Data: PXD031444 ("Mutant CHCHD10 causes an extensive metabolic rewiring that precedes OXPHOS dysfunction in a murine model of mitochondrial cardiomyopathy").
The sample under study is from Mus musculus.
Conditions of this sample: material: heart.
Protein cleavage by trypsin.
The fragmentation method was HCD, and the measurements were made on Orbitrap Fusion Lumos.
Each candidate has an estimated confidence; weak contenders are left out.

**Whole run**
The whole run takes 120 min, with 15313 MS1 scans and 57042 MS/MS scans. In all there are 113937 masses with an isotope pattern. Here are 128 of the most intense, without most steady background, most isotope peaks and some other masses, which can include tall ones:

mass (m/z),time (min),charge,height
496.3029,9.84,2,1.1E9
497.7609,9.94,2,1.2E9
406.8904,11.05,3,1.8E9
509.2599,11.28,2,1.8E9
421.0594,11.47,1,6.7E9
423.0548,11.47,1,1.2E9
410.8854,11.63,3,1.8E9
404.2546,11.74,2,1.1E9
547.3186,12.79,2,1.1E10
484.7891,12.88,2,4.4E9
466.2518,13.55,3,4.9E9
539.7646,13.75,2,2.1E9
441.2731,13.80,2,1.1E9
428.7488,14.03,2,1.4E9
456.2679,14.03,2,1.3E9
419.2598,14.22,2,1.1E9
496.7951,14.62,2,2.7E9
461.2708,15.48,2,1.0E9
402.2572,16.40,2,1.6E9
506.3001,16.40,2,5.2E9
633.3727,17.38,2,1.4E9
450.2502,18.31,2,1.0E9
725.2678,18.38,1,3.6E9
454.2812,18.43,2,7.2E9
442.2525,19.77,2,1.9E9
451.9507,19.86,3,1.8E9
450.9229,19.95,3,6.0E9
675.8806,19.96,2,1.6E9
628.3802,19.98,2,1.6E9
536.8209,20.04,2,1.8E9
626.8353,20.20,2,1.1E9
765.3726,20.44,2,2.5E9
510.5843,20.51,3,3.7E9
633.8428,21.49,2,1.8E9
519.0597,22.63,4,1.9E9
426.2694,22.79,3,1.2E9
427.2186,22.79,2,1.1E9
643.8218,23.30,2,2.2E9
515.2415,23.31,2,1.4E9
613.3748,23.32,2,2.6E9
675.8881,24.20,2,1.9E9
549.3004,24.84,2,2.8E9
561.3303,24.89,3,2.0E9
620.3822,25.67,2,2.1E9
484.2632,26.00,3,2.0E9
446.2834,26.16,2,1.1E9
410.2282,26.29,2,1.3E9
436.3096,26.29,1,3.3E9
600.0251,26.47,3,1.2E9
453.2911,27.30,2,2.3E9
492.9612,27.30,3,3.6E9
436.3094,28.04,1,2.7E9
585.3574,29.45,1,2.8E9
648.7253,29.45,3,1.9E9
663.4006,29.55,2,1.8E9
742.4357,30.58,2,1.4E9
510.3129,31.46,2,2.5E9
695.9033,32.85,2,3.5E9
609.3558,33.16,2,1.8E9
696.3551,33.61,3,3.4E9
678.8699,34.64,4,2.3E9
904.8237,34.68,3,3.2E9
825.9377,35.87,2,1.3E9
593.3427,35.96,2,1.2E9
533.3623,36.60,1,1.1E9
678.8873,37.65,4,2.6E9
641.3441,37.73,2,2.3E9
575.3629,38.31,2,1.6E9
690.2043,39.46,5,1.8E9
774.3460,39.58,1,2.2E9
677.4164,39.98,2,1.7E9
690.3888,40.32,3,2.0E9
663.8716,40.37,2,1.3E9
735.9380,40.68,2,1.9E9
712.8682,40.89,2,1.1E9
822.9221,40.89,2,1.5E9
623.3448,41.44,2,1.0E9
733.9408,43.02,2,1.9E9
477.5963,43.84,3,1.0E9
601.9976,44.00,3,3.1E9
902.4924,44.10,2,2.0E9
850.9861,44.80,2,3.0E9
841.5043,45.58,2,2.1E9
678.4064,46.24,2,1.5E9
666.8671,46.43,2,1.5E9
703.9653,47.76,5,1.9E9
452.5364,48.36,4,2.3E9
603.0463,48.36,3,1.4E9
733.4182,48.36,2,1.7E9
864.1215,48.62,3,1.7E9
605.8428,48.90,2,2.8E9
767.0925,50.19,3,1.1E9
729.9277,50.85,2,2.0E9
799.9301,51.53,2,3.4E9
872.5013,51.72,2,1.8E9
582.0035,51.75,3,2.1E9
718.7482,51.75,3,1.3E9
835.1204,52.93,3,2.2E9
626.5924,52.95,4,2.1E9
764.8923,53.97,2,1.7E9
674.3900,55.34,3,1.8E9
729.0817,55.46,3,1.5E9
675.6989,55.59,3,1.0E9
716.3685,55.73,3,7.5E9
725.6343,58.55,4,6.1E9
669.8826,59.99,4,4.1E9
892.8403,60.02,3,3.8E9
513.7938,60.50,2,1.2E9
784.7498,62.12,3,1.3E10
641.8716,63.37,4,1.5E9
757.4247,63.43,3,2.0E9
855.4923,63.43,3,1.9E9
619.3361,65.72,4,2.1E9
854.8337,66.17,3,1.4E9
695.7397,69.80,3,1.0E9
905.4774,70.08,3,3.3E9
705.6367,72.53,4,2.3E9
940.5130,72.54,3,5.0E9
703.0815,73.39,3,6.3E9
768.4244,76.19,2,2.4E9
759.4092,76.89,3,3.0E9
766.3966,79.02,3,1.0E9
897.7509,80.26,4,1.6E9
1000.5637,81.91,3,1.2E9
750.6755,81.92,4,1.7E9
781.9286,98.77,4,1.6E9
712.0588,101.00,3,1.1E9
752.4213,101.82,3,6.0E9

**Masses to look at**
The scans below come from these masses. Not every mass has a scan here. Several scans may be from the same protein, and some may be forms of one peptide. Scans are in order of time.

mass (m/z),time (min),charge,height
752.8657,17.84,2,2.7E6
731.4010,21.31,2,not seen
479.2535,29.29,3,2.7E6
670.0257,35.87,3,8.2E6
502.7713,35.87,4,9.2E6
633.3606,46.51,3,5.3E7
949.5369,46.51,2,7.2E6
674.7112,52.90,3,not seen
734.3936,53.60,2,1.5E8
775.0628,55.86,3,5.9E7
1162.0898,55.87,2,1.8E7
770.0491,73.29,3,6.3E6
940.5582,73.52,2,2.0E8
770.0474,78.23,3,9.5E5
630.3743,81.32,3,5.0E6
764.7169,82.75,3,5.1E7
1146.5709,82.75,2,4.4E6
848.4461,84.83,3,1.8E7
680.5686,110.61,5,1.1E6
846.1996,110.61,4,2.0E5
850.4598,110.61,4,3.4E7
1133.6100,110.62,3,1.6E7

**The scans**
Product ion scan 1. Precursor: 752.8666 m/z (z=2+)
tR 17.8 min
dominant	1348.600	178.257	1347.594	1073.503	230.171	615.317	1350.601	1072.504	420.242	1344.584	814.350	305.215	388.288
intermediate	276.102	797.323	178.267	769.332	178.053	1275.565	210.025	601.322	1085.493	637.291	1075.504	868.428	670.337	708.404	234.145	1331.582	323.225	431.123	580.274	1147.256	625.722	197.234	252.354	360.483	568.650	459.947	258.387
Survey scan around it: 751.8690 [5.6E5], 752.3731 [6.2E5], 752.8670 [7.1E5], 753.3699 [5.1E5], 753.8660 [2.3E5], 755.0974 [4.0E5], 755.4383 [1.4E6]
Fragment annotation: 276.102 y2 +PC[Carbamidomethyl]; 708.404 y3 +K[TMTpro]; 868.428 y4 +C[Carbamidomethyl]; 1085.493 y6 +C[Carbamidomethyl]G; 420.242 b1 +[TMTpro]-D; 580.274 b2 +C[Carbamidomethyl]; 637.291 b3 +G; 797.323 b4 +C[Carbamidomethyl]; 615.317 b5++ +K[TMTpro]; 769.332 a4; 305.215 whole tag
Matches:
- [TMTpro]-DC[Carbamidomethyl]GC[Carbamidomethyl]K[TMTpro]PC[Carbamidomethyl]: 0.95
From: MAb 31C6 heavy chain (HC, A0A0B6VMB2)

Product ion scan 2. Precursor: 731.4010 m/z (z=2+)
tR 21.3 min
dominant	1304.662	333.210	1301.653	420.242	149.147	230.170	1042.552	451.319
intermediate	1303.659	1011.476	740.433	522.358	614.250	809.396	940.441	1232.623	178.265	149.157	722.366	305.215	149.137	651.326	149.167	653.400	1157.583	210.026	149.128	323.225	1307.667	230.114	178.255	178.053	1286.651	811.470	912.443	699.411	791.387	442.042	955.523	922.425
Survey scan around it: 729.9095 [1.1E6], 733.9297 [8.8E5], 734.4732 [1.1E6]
Fragment annotation: 451.319 y1 +K[TMTpro]; 522.358 y2 +A; 653.400 y3 +M; 740.433 y4 +S; 811.470 y5 +A; 955.523 y7 +GS; 1042.552 y8 +S; 420.242 b1 +[TMTpro]-D; 651.326 b4 +SGS; 722.366 b5 +A; 809.396 b6 +S; 940.441 b7 +M; 1011.476 b8 +A; 791.387 b6-H2O; 922.425 b7-H2O; 912.443 a7; 305.215 whole tag
Matches:
- [TMTpro]-DSGSASMAK[TMTpro]: 0.99
From: Long-chain specific acyl-CoA dehydrogenase, mitochondrial (Acadl, P51174)

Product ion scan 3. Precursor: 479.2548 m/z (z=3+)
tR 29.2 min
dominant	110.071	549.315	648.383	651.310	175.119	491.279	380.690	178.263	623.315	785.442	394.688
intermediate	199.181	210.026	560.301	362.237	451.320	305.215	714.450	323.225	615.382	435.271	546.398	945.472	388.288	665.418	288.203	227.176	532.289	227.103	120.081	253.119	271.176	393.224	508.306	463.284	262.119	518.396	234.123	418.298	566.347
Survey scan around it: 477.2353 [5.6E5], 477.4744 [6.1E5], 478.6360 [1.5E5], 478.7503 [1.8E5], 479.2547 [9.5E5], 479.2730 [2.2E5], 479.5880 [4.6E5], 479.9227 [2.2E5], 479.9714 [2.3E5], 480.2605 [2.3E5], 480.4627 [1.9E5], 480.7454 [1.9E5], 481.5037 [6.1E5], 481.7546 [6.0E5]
Fragment annotation: 175.119 y1 +R; 288.203 y2 +I; 435.271 y3 +F; 549.315 y4 +N; 648.383 y5 +V; 785.442 y6 +H; 393.224 y6++; 945.472 y7 +C[Carbamidomethyl]; 362.237 b1 +[TMTpro]-G; 491.279 b2 +E; 651.310 b3 +C[Carbamidomethyl]; 394.688 b4++ +H; 271.176 y2-NH3; 532.289 y4-NH3; 463.284 a2; 623.315 a3; 234.123 int NF-CO; 262.119 int NF; 110.071 immonium H; 120.081 immonium F; 305.215 whole tag
Matches:
- [TMTpro]-GEC[Carbamidomethyl]HVNFIR: 0.99
From: Beta-mannosidase (Manba, Q8K2I4)

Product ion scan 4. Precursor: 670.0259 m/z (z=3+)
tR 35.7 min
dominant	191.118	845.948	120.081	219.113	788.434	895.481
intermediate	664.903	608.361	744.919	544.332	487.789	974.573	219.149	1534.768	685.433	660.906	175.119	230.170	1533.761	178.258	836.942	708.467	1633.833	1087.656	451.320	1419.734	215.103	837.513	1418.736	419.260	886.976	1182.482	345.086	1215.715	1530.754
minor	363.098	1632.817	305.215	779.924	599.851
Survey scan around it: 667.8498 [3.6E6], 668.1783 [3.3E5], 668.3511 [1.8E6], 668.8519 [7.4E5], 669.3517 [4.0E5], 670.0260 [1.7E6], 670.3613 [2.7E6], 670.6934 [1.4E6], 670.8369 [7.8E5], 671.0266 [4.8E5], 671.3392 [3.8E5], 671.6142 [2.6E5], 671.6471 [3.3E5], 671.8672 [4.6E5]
Fragment annotation: 175.119 y1 +R; 708.467 y3 +TK[TMTpro]; 837.513 y4 +E; 419.260 y4++; 974.573 y5 +H; 487.789 y5++; 1087.656 y6 +L; 544.332 y6++; 1215.715 y7 +Q; 608.361 y7++; 664.903 y8++ +L; 744.919 y9++ +C[Carbamidomethyl]; 788.434 y10++ +S; 845.948 y11++ +D; 895.481 y12++ +V; 219.113 b2 +AF; 599.851 y7-NH3++; 779.924 y10-NH3++; 836.942 y11-H2O++; 886.976 y12-NH3++; 191.118 a2; 215.103 int VD; 345.086 int DSC[Carbamidomethyl]-H2O; 363.098 int DSC[Carbamidomethyl]; 120.081 immonium F; 305.215 whole tag
Matches:
- AFVDSC[Carbamidomethyl]LQLHETK[TMTpro]R: 0.99
From: Long-chain specific acyl-CoA dehydrogenase, mitochondrial (Acadl, P51174)

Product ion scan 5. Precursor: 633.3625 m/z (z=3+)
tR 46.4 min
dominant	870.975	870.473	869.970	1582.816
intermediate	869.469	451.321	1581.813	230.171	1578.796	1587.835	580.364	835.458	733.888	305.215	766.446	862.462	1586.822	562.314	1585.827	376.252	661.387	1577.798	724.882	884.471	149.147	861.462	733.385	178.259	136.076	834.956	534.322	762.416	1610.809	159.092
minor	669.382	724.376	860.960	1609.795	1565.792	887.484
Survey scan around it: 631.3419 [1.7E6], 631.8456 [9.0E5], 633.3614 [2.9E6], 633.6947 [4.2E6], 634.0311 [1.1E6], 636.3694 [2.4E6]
Fragment annotation: 451.321 y1 +K[TMTpro]; 580.364 y2 +E; 766.446 y3 +W; 376.252 b1 +[TMTpro]-A; 562.314 b3 +GE; 661.387 b4 +V; 724.376 b10++; 724.882 y9-NH3++; 887.484 b6-NH3; 534.322 a3; 159.092 immonium W; 305.215 whole tag
Matches:
- [TMTpro]-AGEVSREVWEK[TMTpro]: 0.99
From: Long-chain specific acyl-CoA dehydrogenase, mitochondrial (Acadl, P51174)

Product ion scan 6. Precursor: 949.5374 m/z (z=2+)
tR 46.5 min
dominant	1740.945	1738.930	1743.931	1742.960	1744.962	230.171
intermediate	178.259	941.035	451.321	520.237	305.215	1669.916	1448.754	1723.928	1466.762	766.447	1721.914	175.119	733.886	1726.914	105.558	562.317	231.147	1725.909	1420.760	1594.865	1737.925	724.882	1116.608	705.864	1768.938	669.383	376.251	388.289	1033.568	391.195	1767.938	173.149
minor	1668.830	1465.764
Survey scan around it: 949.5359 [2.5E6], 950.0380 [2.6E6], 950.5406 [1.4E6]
The same neutral mass as scan 5, at another charge and at about the same time. Shared peaks include scan 5's b1, b3, y1 and y3.
Fragment annotation: 451.321 y1 +K[TMTpro]; 766.447 y3 +WE; 376.251 b1 +[TMTpro]-A; 562.317 b3 +GE; 1033.568 b7; 1448.754 y9-NH3; 724.882 y9-NH3++; 941.035 precursor-NH3++; 305.215 whole tag
Matches:
- [TMTpro]-AGEVSREVWEK[TMTpro]: 0.90
From: Long-chain specific acyl-CoA dehydrogenase, mitochondrial (Acadl, P51174)

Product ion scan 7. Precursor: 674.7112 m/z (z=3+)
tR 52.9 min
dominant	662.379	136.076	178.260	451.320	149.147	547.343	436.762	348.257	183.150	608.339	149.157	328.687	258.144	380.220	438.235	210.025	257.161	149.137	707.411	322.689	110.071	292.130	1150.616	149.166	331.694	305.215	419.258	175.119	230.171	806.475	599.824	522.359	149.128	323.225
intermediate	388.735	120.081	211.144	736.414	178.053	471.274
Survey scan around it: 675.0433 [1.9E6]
Fragment annotation: -
Matches: no peptide assigned

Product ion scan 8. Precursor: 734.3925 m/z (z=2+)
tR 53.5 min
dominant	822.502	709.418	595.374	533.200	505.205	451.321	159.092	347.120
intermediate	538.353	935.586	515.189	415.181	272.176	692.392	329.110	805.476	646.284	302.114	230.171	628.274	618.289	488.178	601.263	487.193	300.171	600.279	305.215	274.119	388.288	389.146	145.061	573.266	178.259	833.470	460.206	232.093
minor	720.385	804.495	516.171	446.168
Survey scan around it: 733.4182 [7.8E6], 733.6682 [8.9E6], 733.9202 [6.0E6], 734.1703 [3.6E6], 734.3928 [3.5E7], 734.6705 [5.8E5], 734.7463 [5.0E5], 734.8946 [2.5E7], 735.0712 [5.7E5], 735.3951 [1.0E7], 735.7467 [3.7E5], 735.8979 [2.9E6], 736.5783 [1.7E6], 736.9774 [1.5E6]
Fragment annotation: 451.321 y1 +K[TMTpro]; 538.353 y2 +S; 595.374 y3 +G; 709.418 y4 +N; 822.502 y5 +L; 935.586 y6 +I; 145.061 b2 +SG; 232.093 b3 +S; 347.120 b4 +D; 533.200 b5 +W; 646.284 b6 +I; 692.392 y4-NH3; 804.495 y5-H2O; 805.476 y5-NH3; 329.110 b4-H2O; 515.189 b5-H2O; 628.274 b6-H2O; 505.205 a5; 618.289 a6; 272.176 int WI-CO; 274.119 int DW-CO; 300.171 int WI; 302.114 int DW; 389.146 int SDW; 446.168 int GSDW; 159.092 immonium W; 305.215 whole tag
Matches:
- SGSDWILNGSK[TMTpro]: 0.99
From: Long-chain specific acyl-CoA dehydrogenase, mitochondrial (Acadl, P51174)

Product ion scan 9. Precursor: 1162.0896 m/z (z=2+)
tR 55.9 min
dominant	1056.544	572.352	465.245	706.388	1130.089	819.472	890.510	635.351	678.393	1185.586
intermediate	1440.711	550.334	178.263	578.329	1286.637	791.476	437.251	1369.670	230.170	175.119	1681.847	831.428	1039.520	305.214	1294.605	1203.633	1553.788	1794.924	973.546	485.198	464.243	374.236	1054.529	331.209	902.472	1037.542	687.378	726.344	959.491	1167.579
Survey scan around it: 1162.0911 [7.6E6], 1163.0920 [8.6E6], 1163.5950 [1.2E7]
Fragment annotation: 175.119 y1 +R; 331.209 y3 +GV; 572.352 y5 +LQ; 687.378 y6 +D; 831.428 y8 +GS; 902.472 y9 +A; 959.491 y10 +G; 1056.544 y11 +P; 1185.586 y12 +E; 1286.637 y13 +T; 465.245 b1 +[TMTpro]-C[Carbamidomethyl]; 578.329 b2 +I; 635.351 b3 +G; 706.388 b4 +A; 819.472 b5 +I; 890.510 b6 +A; 1037.542 b7 +M[Oxidation]; 1039.520 y11-NH3; 1167.579 y12-H2O; 1369.670 y14-CH4SO; 1440.711 y15-CH4SO; 1553.788 y16-CH4SO; 1681.847 y18-CH4SO; 1794.924 y19-CH4SO; 973.546 b7-CH4SO; 1203.633 b9-CH4SO; 437.251 a1; 550.334 a2; 678.393 a4; 791.476 a5; 1130.089 precursor-CH4SO++; 485.198 int PGAGSD; 305.214 whole tag
Matches:
- [TMTpro]-C[Carbamidomethyl]IGAIAM[Oxidation]TEPGAGSDLQGVR: 0.99
From: Long-chain specific acyl-CoA dehydrogenase, mitochondrial (Acadl, P51174)

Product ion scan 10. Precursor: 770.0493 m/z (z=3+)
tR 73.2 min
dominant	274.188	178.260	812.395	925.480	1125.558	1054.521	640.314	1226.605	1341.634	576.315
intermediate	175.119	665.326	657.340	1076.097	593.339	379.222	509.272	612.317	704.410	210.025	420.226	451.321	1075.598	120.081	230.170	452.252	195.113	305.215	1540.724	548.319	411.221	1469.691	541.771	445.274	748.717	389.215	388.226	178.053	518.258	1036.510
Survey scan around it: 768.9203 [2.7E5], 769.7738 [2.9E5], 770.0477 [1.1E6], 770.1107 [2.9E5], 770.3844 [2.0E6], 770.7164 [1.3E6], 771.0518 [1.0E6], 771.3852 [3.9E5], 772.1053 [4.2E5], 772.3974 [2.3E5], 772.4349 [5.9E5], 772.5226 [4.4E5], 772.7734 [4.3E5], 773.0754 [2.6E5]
Fragment annotation: 175.119 y1 +R; 274.188 y2 +V; 389.215 y3 +D; 195.113 y3++; 518.258 y4 +E; 665.326 y5 +F; 812.395 y6 +F; 925.480 y7 +L; 1054.521 y8 +E; 1125.558 y9 +A; 1226.605 y10 +T; 1341.634 y11 +D; 1469.691 y12 +Q; 1540.724 y13 +A; 420.226 b5++; 541.771 b7++ +QD; 1036.510 y8-H2O; 704.410 b4-CH4SO; 411.221 b5-H2O++; 748.717 precursor-CH4SO+++; 120.081 immonium F; 305.215 whole tag
Matches:
- M[Oxidation]GMK[TMTpro]AQDTAELFFEDVR: 0.60
- MGM[Oxidation]K[TMTpro]AQDTAELFFEDVR: 0.35
The doubt is over which residue is modified.
From: Long-chain specific acyl-CoA dehydrogenase, mitochondrial (Acadl, P51174)

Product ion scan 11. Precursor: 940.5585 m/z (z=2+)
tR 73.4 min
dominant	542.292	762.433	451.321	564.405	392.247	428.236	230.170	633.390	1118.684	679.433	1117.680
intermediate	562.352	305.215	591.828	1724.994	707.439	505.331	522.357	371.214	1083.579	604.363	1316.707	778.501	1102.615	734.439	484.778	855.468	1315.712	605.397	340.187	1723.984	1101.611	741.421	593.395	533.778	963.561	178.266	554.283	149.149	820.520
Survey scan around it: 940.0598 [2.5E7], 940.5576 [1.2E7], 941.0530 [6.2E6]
Fragment annotation: 451.321 y1 +K[TMTpro]; 564.405 y2 +L; 679.433 y3 +D; 778.501 y4 +V; 1117.680 y7 +PLE; 392.247 b1 +[TMTpro]-S; 505.331 b2 +L; 562.352 b3 +G; 633.390 b4 +A; 762.433 b5 +E; 1101.611 b8 +PLE; 1315.712 b10 +VD; 605.397 a4; 734.439 a5; 340.187 int EPL; 554.283 int PLEVD; 305.215 whole tag; 1102.615 b8 isotope; 1118.684 y7 isotope; 1316.707 b10 isotope
Matches:
- [TMTpro]-SLGAEPLEVDLK[TMTpro] selected as M+1: 0.90
- [TMTpro]-SLQEALQNQLK[TMTpro]: 0.05
The fragments do not clearly separate these candidates.
From: NAD(P) transhydrogenase, mitochondrial (Nnt, Q61941)
Apparently also in the isolation window: [TMTpro]-LGEHNIDVLEGNEQFINAAK[TMTpro] [z=3] - 522.357 y2; 593.395 y3; 604.363 b3; 707.439 y4; 741.421 b4; 820.520 y5; 855.468 b5; 1083.579 b7

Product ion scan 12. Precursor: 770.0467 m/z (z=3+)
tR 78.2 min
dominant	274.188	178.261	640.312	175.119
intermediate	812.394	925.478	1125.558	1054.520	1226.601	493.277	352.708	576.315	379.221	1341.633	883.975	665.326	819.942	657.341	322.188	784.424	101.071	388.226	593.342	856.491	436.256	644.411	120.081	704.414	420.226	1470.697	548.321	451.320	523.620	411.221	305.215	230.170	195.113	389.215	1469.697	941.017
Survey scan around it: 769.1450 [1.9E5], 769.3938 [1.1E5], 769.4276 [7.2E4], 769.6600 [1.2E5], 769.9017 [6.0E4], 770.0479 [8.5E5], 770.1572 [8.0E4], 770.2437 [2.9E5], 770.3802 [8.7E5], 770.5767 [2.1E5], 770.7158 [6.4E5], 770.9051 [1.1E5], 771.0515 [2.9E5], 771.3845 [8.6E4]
Fragment annotation: 175.119 y1 +R; 274.188 y2 +V; 389.215 y3 +D; 195.113 y3++; 665.326 y5 +FE; 812.394 y6 +F; 925.478 y7 +L; 1054.520 y8 +E; 1125.558 y9 +A; 1226.601 y10 +T; 1341.633 y11 +D; 1469.697 y12 +Q; 420.226 b5++; 704.414 b4-CH4SO; 411.221 b5-H2O++; 101.071 immonium Q; 120.081 immonium F; 305.215 whole tag; 1470.697 y12 isotope
Matches:
- M[Oxidation]GMK[TMTpro]AQDTAELFFEDVR: 0.60
- MGM[Oxidation]K[TMTpro]AQDTAELFFEDVR: 0.40
The doubt is over which residue is modified.
From: Long-chain specific acyl-CoA dehydrogenase, mitochondrial (Acadl, P51174)

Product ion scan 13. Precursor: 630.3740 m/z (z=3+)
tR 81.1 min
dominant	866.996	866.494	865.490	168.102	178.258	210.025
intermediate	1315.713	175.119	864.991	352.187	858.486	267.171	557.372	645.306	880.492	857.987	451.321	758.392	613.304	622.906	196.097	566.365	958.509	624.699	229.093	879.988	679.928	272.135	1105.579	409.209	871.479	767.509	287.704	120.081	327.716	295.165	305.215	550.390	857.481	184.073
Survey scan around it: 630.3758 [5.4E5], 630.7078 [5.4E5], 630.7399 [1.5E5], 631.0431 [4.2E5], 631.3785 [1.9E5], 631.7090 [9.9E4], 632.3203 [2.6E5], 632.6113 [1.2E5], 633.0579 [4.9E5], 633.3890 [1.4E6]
Fragment annotation: 175.119 y1 +R; 645.306 y5; 758.392 y6 +L; 871.479 y7 +L; 958.509 y8 +S; 1105.579 y9 +F; 1315.713 y11 +PL; 287.704 b2++ +[TMTpro]-LR; 566.365 b7++; 622.906 b8++ +L; 679.928 b9++ +N; 272.135 y2-NH3; 557.372 b2-NH3; 327.716 b3-NH3++; 767.509 b4-NH3; 624.699 precursor-NH3+++; 120.081 immonium F; 305.215 whole tag
Matches:
- [TMTpro]-LRPLFSLLNQNNR: 0.99
From: 26S proteasome non-ATPase regulatory subunit 5 (Psmd5, Q8BJY1)

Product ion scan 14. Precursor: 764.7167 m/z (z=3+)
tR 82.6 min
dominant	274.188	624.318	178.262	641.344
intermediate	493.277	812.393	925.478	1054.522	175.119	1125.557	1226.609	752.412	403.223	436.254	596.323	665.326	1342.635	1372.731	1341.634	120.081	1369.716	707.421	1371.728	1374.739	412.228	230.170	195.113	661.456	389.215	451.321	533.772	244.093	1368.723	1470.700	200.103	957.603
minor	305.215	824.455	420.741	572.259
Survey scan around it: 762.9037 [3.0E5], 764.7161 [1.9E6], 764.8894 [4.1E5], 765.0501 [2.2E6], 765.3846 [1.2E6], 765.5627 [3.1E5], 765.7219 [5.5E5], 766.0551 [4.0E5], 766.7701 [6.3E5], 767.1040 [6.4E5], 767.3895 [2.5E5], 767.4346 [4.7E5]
Fragment annotation: 175.119 y1 +R; 274.188 y2 +V; 389.215 y3 +D; 195.113 y3++; 665.326 y5 +FE; 812.393 y6 +F; 925.478 y7 +L; 1054.522 y8 +E; 1125.557 y9 +A; 1226.609 y10 +T; 1341.634 y11 +D; 752.412 b4; 412.228 b5++ +A; 533.772 b7++ +QD; 403.223 b5-H2O++; 200.103 int AQ; 244.093 int QD; 120.081 immonium F; 305.215 whole tag; 1342.635 y11 isotope
Matches:
- MGMK[TMTpro]AQDTAELFFEDVR: 0.99
From: Long-chain specific acyl-CoA dehydrogenase, mitochondrial (Acadl, P51174)

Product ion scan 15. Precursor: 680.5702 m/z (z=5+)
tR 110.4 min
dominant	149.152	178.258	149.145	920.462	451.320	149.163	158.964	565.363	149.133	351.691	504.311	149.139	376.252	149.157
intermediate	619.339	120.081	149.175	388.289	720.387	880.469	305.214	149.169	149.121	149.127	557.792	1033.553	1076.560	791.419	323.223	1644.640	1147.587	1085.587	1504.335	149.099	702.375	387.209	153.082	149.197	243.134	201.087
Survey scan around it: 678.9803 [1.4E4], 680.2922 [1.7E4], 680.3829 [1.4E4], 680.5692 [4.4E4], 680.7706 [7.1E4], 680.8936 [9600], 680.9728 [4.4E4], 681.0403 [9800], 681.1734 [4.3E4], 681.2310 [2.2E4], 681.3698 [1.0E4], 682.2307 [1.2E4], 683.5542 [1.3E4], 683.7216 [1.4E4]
Fragment annotation: 451.320 y1 +K[TMTpro]; 565.363 y2 +N; 880.469 y5 +GEE; 376.252 b1 +[TMTpro]-A; 504.311 b2 +Q; 619.339 b3 +D; 720.387 b4 +T; 791.419 b5 +A; 920.462 b6 +E; 1033.553 b7 +L; 702.375 b4-H2O; 120.081 immonium F; 305.214 whole tag
Matches:
- [TMTpro]-AQDTAELFFEDVRLPANALLGEENK[TMTpro]: 0.90
From: Long-chain specific acyl-CoA dehydrogenase, mitochondrial (Acadl, P51174)

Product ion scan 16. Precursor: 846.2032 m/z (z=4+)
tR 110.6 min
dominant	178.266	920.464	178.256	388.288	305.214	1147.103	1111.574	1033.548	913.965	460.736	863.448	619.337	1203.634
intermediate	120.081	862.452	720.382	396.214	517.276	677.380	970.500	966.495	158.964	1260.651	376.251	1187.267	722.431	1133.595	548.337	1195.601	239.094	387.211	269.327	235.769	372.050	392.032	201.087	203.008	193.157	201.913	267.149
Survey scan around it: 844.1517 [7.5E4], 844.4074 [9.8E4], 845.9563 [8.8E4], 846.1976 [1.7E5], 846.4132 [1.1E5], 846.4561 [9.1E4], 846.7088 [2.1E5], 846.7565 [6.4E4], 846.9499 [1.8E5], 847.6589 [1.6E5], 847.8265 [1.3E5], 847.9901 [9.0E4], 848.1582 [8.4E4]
Compared with scan 15, the neutral mass is about 17.03 Da lighter. Recurring here: scan 15's b1, b3, b4, b6 and b7. Moved by the same mass: scan 15's y2 to 548.337, y5 to 863.448.
Fragment annotation: 548.337 y2 +N[Ammonia-loss]K[TMTpro]; 677.380 y3 +E; 863.448 y5 +GE; 376.251 b1 +[TMTpro]-A; 619.337 b3 +QD; 720.382 b4 +T; 920.464 b6 +AE; 1033.548 b7 +L; 913.965 b13++; 970.500 b14++ +L; 1111.574 b17++ +PAN; 1147.103 b18++ +A; 1203.634 b19++ +L; 201.087 int AE; 120.081 immonium F; 305.214 whole tag
Matches:
- [TMTpro]-AQDTAELFFEDVRLPANALLGEEN[Ammonia-loss]K[TMTpro]: 0.75
- another sequence or form: 0.25
From: Long-chain specific acyl-CoA dehydrogenase, mitochondrial (Acadl, P51174), if the peptide is right

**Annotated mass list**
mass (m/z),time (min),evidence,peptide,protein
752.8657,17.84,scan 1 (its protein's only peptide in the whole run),[TMTpro]-DC[Carbamidomethyl]GC[Carbamidomethyl]K[TMTpro]PC[Carbamidomethyl],MAb 31C6 heavy chain (A0A0B6VMB2) (rests on one peptide)
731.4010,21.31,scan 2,[TMTpro]-DSGSASMAK[TMTpro],Acadl
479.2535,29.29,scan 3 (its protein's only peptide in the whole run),[TMTpro]-GEC[Carbamidomethyl]HVNFIR,Manba (rests on one peptide)
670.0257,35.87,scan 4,AFVDSC[Carbamidomethyl]LQLHETK[TMTpro]R,Acadl
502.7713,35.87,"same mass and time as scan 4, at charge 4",AFVDSC[Carbamidomethyl]LQLHETK[TMTpro]R,Acadl
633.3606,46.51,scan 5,[TMTpro]-AGEVSREVWEK[TMTpro],Acadl
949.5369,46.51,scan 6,[TMTpro]-AGEVSREVWEK[TMTpro],Acadl
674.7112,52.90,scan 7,unassigned,-
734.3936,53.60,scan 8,SGSDWILNGSK[TMTpro],Acadl
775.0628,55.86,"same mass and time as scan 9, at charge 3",[TMTpro]-C[Carbamidomethyl]IGAIAM[Oxidation]TEPGAGSDLQGVR,Acadl
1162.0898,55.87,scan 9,[TMTpro]-C[Carbamidomethyl]IGAIAM[Oxidation]TEPGAGSDLQGVR,Acadl
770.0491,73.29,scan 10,M[Oxidation]GMK[TMTpro]AQDTAELFFEDVR (site uncertain),Acadl
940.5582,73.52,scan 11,[TMTpro]-SLGAEPLEVDLK[TMTpro] selected as M+1,Nnt
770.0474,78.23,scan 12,M[Oxidation]GMK[TMTpro]AQDTAELFFEDVR (site uncertain),Acadl
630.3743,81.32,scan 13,[TMTpro]-LRPLFSLLNQNNR,Psmd5
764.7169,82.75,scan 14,MGMK[TMTpro]AQDTAELFFEDVR,Acadl
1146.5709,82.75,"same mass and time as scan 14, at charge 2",MGMK[TMTpro]AQDTAELFFEDVR,Acadl
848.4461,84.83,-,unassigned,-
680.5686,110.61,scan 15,[TMTpro]-AQDTAELFFEDVRLPANALLGEENK[TMTpro],Acadl
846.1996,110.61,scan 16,[TMTpro]-AQDTAELFFEDVRLPANALLGEEN[Ammonia-loss]K[TMTpro] (uncertain),"Acadl, if the peptide is right"
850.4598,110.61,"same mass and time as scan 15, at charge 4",[TMTpro]-AQDTAELFFEDVRLPANALLGEENK[TMTpro],Acadl
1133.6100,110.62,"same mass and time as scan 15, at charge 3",[TMTpro]-AQDTAELFFEDVRLPANALLGEENK[TMTpro],Acadl

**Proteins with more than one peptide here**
- Scans 2, 4, 5, 6, 8, 9, 10, 12, 14 and 15: 7 peptides of Long-chain specific acyl-CoA dehydrogenase, mitochondrial (Acadl, P51174). These scans cover residues 82-92, 166-185, 191-201, 251-279, 346-359 and 361-369 of its 430 residues. Scan 16 may belong here too.